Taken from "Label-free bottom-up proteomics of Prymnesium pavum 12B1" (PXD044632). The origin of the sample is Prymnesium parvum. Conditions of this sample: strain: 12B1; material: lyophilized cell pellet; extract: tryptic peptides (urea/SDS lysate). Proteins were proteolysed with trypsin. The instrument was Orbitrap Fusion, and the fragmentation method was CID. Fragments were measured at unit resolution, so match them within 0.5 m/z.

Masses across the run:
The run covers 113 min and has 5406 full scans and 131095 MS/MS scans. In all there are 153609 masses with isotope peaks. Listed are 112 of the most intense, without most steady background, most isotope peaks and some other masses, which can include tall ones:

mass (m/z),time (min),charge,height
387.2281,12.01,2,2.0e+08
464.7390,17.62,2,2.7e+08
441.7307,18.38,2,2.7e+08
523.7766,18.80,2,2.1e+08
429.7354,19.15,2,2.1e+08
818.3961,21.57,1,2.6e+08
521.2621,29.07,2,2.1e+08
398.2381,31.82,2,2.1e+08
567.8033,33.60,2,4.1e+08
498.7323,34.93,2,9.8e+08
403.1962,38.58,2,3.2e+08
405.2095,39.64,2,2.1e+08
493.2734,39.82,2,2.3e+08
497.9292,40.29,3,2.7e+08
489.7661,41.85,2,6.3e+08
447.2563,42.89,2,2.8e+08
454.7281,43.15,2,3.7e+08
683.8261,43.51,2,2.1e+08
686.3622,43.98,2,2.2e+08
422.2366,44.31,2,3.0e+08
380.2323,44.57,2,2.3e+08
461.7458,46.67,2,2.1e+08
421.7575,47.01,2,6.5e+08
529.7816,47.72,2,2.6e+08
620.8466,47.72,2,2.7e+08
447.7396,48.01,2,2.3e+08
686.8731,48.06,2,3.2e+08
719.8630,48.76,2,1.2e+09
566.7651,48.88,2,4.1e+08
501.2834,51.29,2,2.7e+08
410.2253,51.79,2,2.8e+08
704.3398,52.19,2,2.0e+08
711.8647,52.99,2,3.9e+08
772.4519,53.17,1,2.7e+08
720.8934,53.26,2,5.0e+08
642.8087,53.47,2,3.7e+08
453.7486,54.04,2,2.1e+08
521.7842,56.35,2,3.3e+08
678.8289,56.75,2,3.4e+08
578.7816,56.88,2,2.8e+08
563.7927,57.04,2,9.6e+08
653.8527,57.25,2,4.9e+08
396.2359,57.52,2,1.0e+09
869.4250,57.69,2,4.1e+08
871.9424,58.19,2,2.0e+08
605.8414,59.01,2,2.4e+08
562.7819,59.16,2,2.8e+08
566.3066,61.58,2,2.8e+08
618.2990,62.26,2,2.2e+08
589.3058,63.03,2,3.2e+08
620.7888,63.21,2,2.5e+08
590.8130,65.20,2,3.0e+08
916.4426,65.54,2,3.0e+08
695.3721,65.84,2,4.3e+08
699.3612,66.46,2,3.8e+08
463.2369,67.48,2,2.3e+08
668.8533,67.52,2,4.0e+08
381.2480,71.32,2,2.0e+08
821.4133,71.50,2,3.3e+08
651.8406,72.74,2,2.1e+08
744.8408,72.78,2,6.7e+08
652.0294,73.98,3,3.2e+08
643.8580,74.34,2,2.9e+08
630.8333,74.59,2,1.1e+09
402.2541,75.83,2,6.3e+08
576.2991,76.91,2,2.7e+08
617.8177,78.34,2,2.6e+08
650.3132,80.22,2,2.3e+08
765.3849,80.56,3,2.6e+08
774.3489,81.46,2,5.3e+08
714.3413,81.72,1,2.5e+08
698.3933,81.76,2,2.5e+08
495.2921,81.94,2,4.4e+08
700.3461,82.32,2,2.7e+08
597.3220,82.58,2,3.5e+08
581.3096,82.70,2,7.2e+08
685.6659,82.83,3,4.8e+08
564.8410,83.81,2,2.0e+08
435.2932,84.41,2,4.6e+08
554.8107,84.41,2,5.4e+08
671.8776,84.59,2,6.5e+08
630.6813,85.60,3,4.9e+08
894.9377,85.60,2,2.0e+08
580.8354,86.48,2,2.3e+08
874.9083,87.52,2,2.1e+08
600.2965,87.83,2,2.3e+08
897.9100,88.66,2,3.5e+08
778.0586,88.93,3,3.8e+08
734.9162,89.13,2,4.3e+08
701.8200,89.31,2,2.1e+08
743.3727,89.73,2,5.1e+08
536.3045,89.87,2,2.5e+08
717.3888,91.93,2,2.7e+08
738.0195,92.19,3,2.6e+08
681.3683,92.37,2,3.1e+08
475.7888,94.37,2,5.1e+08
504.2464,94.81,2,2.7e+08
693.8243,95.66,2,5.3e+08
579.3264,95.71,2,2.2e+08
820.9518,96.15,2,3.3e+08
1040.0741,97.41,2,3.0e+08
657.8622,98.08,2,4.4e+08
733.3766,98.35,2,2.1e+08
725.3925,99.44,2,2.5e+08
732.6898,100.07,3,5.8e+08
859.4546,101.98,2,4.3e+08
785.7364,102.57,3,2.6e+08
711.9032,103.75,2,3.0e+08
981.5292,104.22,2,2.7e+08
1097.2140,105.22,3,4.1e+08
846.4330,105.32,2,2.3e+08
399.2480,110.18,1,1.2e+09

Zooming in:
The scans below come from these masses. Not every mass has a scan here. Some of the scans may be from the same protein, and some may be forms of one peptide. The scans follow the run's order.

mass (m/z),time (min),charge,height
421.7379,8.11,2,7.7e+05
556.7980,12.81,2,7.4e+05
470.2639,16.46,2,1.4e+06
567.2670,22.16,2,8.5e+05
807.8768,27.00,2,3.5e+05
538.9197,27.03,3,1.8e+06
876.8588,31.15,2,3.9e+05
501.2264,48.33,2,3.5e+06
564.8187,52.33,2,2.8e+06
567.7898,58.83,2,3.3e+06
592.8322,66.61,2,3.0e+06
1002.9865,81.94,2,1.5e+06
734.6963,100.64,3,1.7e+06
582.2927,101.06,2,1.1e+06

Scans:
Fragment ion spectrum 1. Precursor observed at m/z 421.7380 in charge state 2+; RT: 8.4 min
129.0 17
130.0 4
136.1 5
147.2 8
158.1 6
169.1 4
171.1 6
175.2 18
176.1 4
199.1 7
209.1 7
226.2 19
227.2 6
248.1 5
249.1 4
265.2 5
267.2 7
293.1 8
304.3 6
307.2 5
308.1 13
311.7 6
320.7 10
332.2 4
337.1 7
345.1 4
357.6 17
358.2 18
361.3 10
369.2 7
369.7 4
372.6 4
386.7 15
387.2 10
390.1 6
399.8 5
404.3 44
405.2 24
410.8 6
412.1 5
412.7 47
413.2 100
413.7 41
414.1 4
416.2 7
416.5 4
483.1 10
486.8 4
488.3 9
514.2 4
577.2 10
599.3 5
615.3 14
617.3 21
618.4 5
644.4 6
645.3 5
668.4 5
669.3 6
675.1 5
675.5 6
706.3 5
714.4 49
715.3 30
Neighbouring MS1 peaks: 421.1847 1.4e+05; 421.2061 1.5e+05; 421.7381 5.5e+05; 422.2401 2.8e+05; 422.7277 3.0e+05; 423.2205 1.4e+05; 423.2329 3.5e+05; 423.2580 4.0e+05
Fragment matches: 175.2 -> y(1)+; 304.3 -> y(2)+; 488.3 -> y(4)+; 617.3 -> y(5)+; 714.4 -> y(6)+; 357.6 -> y(6)++; 226.2 -> b(2)+; 668.4 -> b(6)+; 158.1 -> y(1)-NH3+; 599.3 -> y(5)-H2O+; 209.1 -> b(2)-NH3+; 413.2 -> parent-H2O++; 618.4 -> y(5)+ isotope
Peptide: KPELAER, favoured, 80%; else anything else, outside chance, 20%

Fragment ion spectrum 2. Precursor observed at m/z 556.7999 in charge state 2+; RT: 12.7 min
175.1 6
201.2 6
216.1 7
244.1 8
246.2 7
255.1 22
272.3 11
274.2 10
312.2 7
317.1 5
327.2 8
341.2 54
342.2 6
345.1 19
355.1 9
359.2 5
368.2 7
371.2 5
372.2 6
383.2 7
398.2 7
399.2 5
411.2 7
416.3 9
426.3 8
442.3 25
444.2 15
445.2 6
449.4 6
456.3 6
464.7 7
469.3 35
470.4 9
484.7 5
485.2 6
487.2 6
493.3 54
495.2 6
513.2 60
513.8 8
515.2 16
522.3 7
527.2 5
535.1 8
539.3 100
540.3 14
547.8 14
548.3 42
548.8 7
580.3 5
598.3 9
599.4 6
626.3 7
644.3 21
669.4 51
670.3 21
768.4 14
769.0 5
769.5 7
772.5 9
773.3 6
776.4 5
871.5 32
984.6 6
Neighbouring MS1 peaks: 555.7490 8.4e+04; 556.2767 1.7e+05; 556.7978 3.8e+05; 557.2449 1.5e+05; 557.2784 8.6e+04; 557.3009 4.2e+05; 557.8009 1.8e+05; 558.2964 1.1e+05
Fragment matches: 244.1 -> y(2)+; 341.2 -> y(3)+; 469.3 -> y(4)+; 598.3 -> y(5)+; 669.4 -> y(6)+; 768.4 -> y(7)+; 449.4 -> y(8)++; 513.2 -> y(10)++; 216.1 -> b(3)+; 345.1 -> b(4)+; 444.2 -> b(5)+; 515.2 -> b(6)+; 644.3 -> b(7)+; 772.5 -> b(8)+; 580.3 -> y(5)-H2O+; 327.2 -> b(4)-H2O+; 426.3 -> b(5)-H2O+; 626.3 -> b(7)-H2O+; 317.1 -> a(4)+; 547.8 -> parent-H2O++; 445.2 -> b(5)+ isotope; 470.4 -> y(4)+ isotope; 670.3 -> y(6)+ isotope
Peptide: SGAEVAEKPPK, secure, 99%

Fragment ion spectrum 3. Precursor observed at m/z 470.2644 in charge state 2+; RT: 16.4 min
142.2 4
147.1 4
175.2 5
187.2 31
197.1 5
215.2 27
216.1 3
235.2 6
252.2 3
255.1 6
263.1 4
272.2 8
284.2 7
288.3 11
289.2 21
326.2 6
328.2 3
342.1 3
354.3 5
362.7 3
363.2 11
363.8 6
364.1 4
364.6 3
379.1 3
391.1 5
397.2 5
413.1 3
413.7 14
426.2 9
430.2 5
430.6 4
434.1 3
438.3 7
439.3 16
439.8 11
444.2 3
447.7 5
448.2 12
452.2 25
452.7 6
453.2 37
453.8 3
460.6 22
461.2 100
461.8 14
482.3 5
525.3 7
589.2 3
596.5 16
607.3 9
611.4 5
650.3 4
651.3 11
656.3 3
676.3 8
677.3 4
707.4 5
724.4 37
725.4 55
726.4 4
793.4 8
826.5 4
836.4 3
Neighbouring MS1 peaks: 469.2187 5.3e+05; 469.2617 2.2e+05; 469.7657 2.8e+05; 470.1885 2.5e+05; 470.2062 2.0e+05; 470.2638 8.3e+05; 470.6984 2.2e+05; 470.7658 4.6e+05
Fragment matches: 147.1 -> y(1)+; 284.2 -> y(2)+; 596.5 -> y(5)+; 725.4 -> y(6)+; 363.2 -> y(6)++; 826.5 -> y(7)+; 413.7 -> y(7)++; 215.2 -> b(2)+; 656.3 -> b(6)+; 793.4 -> b(7)+; 707.4 -> y(6)-H2O+; 197.1 -> b(2)-H2O+; 326.2 -> b(3)-H2O+; 187.2 -> a(2)+; 461.2 -> parent-H2O++; 726.4 -> y(6)+ isotope
Peptide: LTEAQIHK, secure, 99%

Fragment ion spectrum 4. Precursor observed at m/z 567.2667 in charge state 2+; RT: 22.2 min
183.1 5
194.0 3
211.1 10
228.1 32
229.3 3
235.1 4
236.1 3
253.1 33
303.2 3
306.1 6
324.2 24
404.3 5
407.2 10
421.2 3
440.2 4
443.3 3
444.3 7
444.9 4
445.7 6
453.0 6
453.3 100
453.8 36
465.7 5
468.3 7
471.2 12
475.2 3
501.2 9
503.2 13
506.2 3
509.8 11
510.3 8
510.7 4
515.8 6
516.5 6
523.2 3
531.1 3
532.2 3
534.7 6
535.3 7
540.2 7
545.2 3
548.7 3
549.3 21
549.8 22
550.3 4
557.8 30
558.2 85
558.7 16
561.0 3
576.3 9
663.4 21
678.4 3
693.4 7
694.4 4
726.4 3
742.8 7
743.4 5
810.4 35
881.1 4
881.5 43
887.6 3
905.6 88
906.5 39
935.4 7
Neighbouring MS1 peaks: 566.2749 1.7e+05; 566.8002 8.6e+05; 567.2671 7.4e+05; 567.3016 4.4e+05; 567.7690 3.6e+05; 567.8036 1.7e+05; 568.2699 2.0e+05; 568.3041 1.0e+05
Fragment matches: 303.2 -> y(3)+; 404.3 -> y(4)+; 475.2 -> y(5)+; 576.3 -> y(6)+; 663.4 -> y(7)+; 810.4 -> y(8)+; 881.5 -> y(9)+; 509.8 -> y(10)++; 253.1 -> b(2)+; 324.2 -> b(3)+; 471.2 -> b(4)+; 228.1 -> y(2)-H2O+; 235.1 -> b(2)-H2O+; 306.1 -> b(3)-H2O+; 453.3 -> b(4)-H2O+; 540.2 -> b(5)-H2O+; 407.2 -> b(8)-H2O++; 443.3 -> a(4)+
Peptide: DHAFSTATGAR, secure, 99%

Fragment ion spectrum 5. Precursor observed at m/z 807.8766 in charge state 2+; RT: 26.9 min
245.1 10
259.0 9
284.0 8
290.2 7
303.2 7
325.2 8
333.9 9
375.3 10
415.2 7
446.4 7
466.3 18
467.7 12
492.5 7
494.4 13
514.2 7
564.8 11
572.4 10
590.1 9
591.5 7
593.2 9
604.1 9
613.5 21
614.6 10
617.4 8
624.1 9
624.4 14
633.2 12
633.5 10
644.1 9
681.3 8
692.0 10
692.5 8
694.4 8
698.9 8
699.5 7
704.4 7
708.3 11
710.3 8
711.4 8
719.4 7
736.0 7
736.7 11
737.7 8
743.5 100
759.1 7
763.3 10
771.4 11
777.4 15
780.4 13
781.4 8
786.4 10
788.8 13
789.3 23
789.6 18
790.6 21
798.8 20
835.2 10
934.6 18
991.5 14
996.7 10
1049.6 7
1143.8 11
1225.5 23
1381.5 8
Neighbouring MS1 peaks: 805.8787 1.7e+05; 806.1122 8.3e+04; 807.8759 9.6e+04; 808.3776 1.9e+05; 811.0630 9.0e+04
Fragment matches: 633.2 -> y(6)+; 835.2 -> y(8)+; 934.6 -> y(9)+; 467.7 -> y(9)++; 991.5 -> y(10)+; 564.8 -> y(11)++; 1225.5 -> y(12)+; 613.5 -> y(12)++; 303.2 -> b(3)+; 624.4 -> b(6)+; 681.3 -> b(7)+; 780.4 -> b(8)+; 1381.5 -> b(14)+; 798.8 -> parent-H2O++; 781.4 -> b(8)+ isotope
Peptide: AAC[Carbamidomethyl]SPHGVSDANTLSK, secure, 99%

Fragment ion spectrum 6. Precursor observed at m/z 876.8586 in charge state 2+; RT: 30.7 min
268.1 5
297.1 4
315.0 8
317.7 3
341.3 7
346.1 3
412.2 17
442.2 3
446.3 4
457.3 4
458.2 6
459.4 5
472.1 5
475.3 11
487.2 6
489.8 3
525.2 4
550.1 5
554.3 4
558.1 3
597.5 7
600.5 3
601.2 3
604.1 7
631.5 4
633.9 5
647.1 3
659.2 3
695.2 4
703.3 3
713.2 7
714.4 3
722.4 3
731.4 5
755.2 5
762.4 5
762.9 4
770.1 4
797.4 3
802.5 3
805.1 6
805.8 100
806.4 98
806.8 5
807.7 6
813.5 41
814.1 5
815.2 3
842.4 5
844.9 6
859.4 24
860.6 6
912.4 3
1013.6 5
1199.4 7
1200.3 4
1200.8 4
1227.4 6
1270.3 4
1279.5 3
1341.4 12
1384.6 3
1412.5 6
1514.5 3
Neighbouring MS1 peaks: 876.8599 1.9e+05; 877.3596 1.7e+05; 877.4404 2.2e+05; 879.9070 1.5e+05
Fragment matches: 341.3 -> y(3)+; 412.2 -> y(4)+; 805.8 -> y(16)++; 797.4 -> b(8)+; 912.4 -> b(9)+; 1341.4 -> b(14)+; 1412.5 -> b(15)+
Peptide: AAPPDDDDDGGEADAPPK, probable, 90%

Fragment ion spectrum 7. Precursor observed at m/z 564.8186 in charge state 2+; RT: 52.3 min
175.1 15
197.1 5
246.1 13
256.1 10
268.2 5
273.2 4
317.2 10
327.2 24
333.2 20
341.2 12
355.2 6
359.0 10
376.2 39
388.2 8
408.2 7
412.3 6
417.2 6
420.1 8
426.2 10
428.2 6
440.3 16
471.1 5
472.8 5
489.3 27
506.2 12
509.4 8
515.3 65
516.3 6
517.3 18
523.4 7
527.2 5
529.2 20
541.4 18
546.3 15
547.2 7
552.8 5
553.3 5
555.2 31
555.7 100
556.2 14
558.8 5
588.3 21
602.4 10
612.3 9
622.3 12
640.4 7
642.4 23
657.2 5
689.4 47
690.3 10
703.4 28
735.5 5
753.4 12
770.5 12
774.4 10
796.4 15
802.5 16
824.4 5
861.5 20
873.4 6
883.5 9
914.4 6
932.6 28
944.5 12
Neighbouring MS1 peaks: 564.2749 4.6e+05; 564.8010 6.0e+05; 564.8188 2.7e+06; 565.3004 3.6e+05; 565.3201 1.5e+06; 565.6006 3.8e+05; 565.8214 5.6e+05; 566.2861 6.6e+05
Fragment matches: 175.1 -> y(1)+; 246.1 -> y(2)+; 317.2 -> y(3)+; 388.2 -> y(4)+; 517.3 -> y(5)+; 588.3 -> y(6)+; 689.4 -> y(7)+; 802.5 -> y(8)+; 873.4 -> y(9)+; 944.5 -> y(10)+; 472.8 -> y(10)++; 256.1 -> b(3)+; 327.2 -> b(4)+; 440.3 -> b(5)+; 541.4 -> b(6)+; 612.3 -> b(7)+; 883.5 -> b(10)+; 523.4 -> b(6)-H2O+; 412.3 -> a(5)+; 555.7 -> parent-H2O++; 690.3 -> y(7)+ isotope
Peptide: LAAALTAEAAAR, secure, 99%

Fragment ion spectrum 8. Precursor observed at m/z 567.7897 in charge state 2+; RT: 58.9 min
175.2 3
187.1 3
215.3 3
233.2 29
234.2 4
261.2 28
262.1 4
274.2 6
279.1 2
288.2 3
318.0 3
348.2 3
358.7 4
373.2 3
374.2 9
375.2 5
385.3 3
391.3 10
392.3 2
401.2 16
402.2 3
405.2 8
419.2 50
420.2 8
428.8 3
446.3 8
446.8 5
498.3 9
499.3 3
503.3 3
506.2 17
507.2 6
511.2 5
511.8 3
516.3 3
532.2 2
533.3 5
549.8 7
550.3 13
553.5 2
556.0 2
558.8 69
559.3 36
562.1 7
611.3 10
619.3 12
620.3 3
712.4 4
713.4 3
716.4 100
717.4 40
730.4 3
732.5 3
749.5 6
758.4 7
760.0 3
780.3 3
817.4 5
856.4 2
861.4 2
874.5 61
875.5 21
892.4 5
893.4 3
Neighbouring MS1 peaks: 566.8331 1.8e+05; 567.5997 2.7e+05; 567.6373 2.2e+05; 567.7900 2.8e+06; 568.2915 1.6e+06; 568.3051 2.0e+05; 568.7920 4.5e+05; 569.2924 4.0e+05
Fragment matches: 175.2 -> y(1)+; 274.2 -> y(2)+; 619.3 -> y(5)+; 716.4 -> y(6)+; 817.4 -> y(7)+; 874.5 -> y(8)+; 261.2 -> b(2)+; 419.2 -> b(4)+; 516.3 -> b(5)+; 732.5 -> b(7)+; 861.4 -> b(8)+; 385.3 -> y(3)-H2O+; 856.4 -> y(8)-H2O+; 401.2 -> b(4)-H2O+; 498.3 -> b(5)-H2O+; 233.2 -> a(2)+; 391.3 -> a(4)+; 558.8 -> parent-H2O++; 402.2 -> b(4)-H2O+ isotope; 420.2 -> b(4)+ isotope; 499.3 -> b(5)-H2O+ isotope; 620.3 -> y(5)+ isotope; 717.4 -> y(6)+ isotope; 875.5 -> y(8)+ isotope
Peptide: LFGTPESEVR, secure, 98%

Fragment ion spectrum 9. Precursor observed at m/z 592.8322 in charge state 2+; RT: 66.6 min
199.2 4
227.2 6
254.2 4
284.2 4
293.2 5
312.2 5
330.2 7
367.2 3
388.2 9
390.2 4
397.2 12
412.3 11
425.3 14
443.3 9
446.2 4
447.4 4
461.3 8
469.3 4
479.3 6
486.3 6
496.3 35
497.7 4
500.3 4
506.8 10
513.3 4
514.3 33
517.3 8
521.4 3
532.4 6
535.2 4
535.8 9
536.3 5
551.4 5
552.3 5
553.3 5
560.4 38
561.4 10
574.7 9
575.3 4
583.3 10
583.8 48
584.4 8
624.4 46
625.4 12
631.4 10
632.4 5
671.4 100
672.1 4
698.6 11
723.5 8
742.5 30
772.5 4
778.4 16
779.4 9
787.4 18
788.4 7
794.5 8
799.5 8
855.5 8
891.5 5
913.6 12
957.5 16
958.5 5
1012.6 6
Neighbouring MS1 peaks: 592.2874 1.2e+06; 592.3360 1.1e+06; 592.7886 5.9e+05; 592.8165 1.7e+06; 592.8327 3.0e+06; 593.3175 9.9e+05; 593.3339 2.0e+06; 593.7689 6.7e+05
Fragment matches: 517.3 -> y(4)+; 671.4 -> y(6)+; 742.5 -> y(7)+; 855.5 -> y(8)+; 330.2 -> b(3)+; 443.3 -> b(4)+; 514.3 -> b(5)+; 500.3 -> y(4)-NH3+; 199.2 -> b(2)-H2O+; 312.2 -> b(3)-H2O+; 425.3 -> b(4)-H2O+; 496.3 -> b(5)-H2O+; 486.3 -> a(5)+; 583.8 -> parent-H2O++
Peptide: ESLLAPGTQLR, secure, 99%

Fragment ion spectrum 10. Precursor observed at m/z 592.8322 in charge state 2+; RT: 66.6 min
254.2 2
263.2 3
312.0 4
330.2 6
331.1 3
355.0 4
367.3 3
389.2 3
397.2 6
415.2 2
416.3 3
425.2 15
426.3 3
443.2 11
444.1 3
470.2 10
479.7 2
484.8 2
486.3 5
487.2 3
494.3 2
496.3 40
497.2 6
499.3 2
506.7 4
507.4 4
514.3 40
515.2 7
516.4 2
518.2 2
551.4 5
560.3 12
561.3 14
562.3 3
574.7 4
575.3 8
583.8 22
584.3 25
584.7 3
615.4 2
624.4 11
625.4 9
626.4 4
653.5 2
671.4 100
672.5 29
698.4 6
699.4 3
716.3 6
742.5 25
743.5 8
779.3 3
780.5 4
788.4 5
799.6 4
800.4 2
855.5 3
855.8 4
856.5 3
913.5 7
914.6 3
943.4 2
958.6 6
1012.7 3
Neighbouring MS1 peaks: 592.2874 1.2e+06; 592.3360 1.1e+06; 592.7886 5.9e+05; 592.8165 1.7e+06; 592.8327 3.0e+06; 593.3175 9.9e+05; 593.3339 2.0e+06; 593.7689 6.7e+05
Same precursor as scan 9 and at about the same time. Shared peaks include scan 9's b(3)+, b(4)+, b(5)+, y(6)+, y(7)+ and y(8)+.
Fragment matches: 416.3 -> y(3)+; 671.4 -> y(6)+; 742.5 -> y(7)+; 855.5 -> y(8)+; 330.2 -> b(3)+; 443.2 -> b(4)+; 514.3 -> b(5)+; 499.3 -> y(4)-H2O+; 653.5 -> y(6)-H2O+; 425.2 -> b(4)-H2O+; 496.3 -> b(5)-H2O+; 415.2 -> a(4)+; 486.3 -> a(5)+; 583.8 -> parent-H2O++; 444.1 -> b(4)+ isotope; 497.2 -> b(5)-H2O+ isotope; 515.2 -> b(5)+ isotope; 672.5 -> y(6)+ isotope; 743.5 -> y(7)+ isotope
Peptide: ESLLAPGTQLR, secure, 99%

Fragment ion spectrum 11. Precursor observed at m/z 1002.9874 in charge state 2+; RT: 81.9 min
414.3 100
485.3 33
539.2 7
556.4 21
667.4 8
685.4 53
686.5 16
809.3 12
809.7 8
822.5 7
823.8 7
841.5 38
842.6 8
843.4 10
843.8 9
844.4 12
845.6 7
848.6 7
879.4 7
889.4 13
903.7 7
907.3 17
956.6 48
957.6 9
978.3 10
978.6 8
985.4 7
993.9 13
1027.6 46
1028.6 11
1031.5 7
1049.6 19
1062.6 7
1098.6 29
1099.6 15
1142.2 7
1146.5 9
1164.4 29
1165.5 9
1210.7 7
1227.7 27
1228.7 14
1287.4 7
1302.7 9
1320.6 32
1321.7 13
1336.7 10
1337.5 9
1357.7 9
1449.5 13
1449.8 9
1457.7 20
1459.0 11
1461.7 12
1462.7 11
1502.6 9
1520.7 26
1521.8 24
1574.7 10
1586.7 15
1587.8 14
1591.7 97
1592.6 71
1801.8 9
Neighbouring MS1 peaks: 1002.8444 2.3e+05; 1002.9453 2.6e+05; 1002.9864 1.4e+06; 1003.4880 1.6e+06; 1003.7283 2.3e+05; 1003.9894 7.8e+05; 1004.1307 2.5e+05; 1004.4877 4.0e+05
Fragment matches: 414.3 -> y(4)+; 485.3 -> y(5)+; 556.4 -> y(6)+; 685.4 -> y(7)+; 841.5 -> y(9)+; 956.6 -> y(10)+; 1027.6 -> y(11)+; 1098.6 -> y(12)+; 1227.7 -> y(13)+; 1457.7 -> y(15)+; 1586.7 -> y(16)+; 843.4 -> y(17)++; 907.3 -> b(8)+; 978.6 -> b(9)+; 1049.6 -> b(10)+; 1164.4 -> b(11)+; 1320.6 -> b(13)+; 1520.7 -> b(15)+; 1591.7 -> b(16)+; 1801.8 -> b(18)+; 667.4 -> y(7)-H2O+; 1210.7 -> y(13)-NH3+; 889.4 -> b(8)-H2O+; 1031.5 -> b(10)-H2O+; 1146.5 -> b(11)-H2O+; 1302.7 -> b(13)-H2O+; 879.4 -> a(8)+; 993.9 -> parent-H2O++; 686.5 -> y(7)+ isotope; 842.6 -> y(9)+ isotope; 957.6 -> y(10)+ isotope; 1028.6 -> y(11)+ isotope; 1099.6 -> y(12)+ isotope; 1165.5 -> b(11)+ isotope; 1228.7 -> y(13)+ isotope; 1321.7 -> b(13)+ isotope; 1521.8 -> b(15)+ isotope; 1587.8 -> y(16)+ isotope; 1592.6 -> b(16)+ isotope
Peptide: YGVVETEEAADGVEAAPLGK, secure, 99%

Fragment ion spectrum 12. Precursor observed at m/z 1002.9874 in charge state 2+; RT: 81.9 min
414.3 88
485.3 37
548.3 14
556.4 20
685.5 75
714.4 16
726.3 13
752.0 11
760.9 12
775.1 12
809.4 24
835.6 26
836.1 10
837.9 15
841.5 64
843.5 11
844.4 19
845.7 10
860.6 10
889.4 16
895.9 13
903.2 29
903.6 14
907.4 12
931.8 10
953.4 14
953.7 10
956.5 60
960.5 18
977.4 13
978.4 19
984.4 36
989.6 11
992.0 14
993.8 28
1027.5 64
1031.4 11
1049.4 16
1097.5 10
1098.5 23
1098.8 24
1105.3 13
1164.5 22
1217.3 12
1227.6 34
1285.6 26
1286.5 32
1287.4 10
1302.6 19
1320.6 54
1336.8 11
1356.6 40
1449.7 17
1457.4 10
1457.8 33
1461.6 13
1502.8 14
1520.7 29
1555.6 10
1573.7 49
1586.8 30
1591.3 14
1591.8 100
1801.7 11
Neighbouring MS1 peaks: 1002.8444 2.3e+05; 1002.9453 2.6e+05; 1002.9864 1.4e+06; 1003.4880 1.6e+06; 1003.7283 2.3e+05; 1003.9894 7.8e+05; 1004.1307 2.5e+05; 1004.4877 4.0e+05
The same precursor as scan 11 and at about the same time. Shared peaks include that scan's y(9)+, y(10)+, y(11)+, y(12)+, y(13)+, y(15)+, y(16)+ and y(17)++.
Fragment matches: 414.3 -> y(4)+; 485.3 -> y(5)+; 556.4 -> y(6)+; 685.5 -> y(7)+; 841.5 -> y(9)+; 956.5 -> y(10)+; 1027.5 -> y(11)+; 1098.5 -> y(12)+; 1227.6 -> y(13)+; 1356.6 -> y(14)+; 1457.8 -> y(15)+; 1586.8 -> y(16)+; 843.5 -> y(17)++; 548.3 -> b(5)+; 907.4 -> b(8)+; 978.4 -> b(9)+; 1049.4 -> b(10)+; 1164.5 -> b(11)+; 1320.6 -> b(13)+; 1449.7 -> b(14)+; 1520.7 -> b(15)+; 1591.8 -> b(16)+; 889.4 -> b(8)-H2O+; 960.5 -> b(9)-H2O+; 1302.6 -> b(13)-H2O+; 1573.7 -> b(16)-H2O+; 993.8 -> parent-H2O++
Peptide: YGVVETEEAADGVEAAPLGK, secure, 99%

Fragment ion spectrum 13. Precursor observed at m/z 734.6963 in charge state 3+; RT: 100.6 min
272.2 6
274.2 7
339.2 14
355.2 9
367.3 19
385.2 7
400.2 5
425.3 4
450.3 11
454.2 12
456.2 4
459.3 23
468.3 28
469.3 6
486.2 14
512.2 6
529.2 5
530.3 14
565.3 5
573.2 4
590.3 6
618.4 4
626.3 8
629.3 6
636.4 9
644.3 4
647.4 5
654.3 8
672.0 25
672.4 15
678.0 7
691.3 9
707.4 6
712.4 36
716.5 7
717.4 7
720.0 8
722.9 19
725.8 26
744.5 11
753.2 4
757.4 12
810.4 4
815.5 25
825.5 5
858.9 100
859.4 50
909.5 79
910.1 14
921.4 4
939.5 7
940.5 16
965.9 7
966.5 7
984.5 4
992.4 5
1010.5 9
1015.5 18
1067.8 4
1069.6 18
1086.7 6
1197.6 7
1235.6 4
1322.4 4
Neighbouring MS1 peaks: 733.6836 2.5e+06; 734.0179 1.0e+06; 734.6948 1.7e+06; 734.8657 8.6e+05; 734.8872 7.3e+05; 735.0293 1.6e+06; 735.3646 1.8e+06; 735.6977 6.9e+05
Fragment matches: 425.3 -> y(3)+; 512.2 -> y(4)+; 810.4 -> y(14)++; 858.9 -> y(15)++; 909.5 -> y(16)++; 965.9 -> y(17)++; 272.2 -> b(3)+; 486.2 -> b(5)+; 367.3 -> b(4)-H2O+; 468.3 -> b(5)-H2O+; 565.3 -> b(6)-H2O+; 469.3 -> b(5)-H2O+ isotope
Peptide: LGTITPGEGDYDLTAWSHLR, probable, 90%

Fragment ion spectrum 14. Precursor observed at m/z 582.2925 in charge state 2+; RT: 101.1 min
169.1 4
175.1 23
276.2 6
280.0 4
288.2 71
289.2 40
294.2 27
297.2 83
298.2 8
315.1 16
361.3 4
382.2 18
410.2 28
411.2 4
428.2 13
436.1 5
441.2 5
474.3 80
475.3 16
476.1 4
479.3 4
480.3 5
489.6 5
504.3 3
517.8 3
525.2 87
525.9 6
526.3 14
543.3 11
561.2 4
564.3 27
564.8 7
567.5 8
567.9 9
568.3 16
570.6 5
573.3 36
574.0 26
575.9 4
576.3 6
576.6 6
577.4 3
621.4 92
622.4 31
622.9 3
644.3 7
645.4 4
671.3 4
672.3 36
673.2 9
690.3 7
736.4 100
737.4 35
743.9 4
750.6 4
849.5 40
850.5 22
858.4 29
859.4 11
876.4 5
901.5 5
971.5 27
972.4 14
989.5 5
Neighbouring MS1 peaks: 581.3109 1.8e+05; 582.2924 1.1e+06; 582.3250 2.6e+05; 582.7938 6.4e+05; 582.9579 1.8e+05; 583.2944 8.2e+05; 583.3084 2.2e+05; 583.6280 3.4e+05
Fragment matches: 175.1 -> y(1)+; 288.2 -> y(2)+; 474.3 -> y(3)+; 621.4 -> y(4)+; 736.4 -> y(5)+; 849.5 -> y(6)+; 517.8 -> y(8)++; 315.1 -> b(3)+; 428.2 -> b(4)+; 543.3 -> b(5)+; 690.3 -> b(6)+; 876.4 -> b(7)+; 989.5 -> b(8)+; 169.1 -> b(2)-H2O+; 297.2 -> b(3)-H2O+; 410.2 -> b(4)-H2O+; 525.2 -> b(5)-H2O+; 672.3 -> b(6)-H2O+; 858.4 -> b(7)-H2O+; 971.5 -> b(8)-H2O+; 573.3 -> parent-H2O++; 475.3 -> y(3)+ isotope; 622.4 -> y(4)+ isotope; 673.2 -> b(6)-H2O+ isotope; 737.4 -> y(5)+ isotope; 850.5 -> y(6)+ isotope; 972.4 -> b(8)-H2O+ isotope
Peptide: EGQLDFWLR, secure, 99%

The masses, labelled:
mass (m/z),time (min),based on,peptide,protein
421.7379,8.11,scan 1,KPELAER (uncertain),"NAD(P)(+)--arginine ADP-ribosyltransferase (A0AB34IFX3), if the peptide is right"
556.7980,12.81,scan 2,SGAEVAEKPPK,NAD(P)(+)--arginine ADP-ribosyltransferase (A0AB34IFX3)
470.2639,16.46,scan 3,LTEAQIHK,NAD(P)(+)--arginine ADP-ribosyltransferase (A0AB34IFX3)
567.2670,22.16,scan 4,DHAFSTATGAR,GST N-terminal domain-containing protein (A0AB34ISD6)
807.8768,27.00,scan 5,AAC[Carbamidomethyl]SPHGVSDANTLSK,NAD(P)(+)--arginine ADP-ribosyltransferase (A0AB34IFX3)
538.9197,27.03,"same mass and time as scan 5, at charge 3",AAC[Carbamidomethyl]SPHGVSDANTLSK,NAD(P)(+)--arginine ADP-ribosyltransferase (A0AB34IFX3)
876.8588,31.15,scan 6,AAPPDDDDDGGEADAPPK,NAD(P)(+)--arginine ADP-ribosyltransferase (A0AB34IFX3)
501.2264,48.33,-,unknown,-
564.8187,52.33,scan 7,LAAALTAEAAAR,NAD(P)(+)--arginine ADP-ribosyltransferase (A0AB34IFX3)
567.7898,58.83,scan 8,LFGTPESEVR,GST N-terminal domain-containing protein (A0AB34ISD6)
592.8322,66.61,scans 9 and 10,ESLLAPGTQLR,NAD(P)(+)--arginine ADP-ribosyltransferase (A0AB34IFX3)
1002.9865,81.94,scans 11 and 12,YGVVETEEAADGVEAAPLGK,NAD(P)(+)--arginine ADP-ribosyltransferase (A0AB34IFX3)
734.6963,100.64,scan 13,LGTITPGEGDYDLTAWSHLR,NAD(P)(+)--arginine ADP-ribosyltransferase (A0AB34IFX3)
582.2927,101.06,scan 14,EGQLDFWLR,NAD(P)(+)--arginine ADP-ribosyltransferase (A0AB34IFX3)

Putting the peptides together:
- Scans 2, 3, 5, 6, 7, 9, 10, 11, 12, 13 and 14: 9 peptides of NAD(P)(+)--arginine ADP-ribosyltransferase (AB1Y20_016448, A0AB34IFX3). These scans cover residues 7-17, 20-37, 85-104, 284-295, 413-440, 495-503, 531-546 and 689-699 of its 727 residues. Scan 1 may belong here too.
- Scans 4 and 8: 2 peptides of GST N-terminal domain-containing protein (AB1Y20_010775, A0AB34ISD6). These scans cover residues 57-67 and 90-99 of its 494 residues.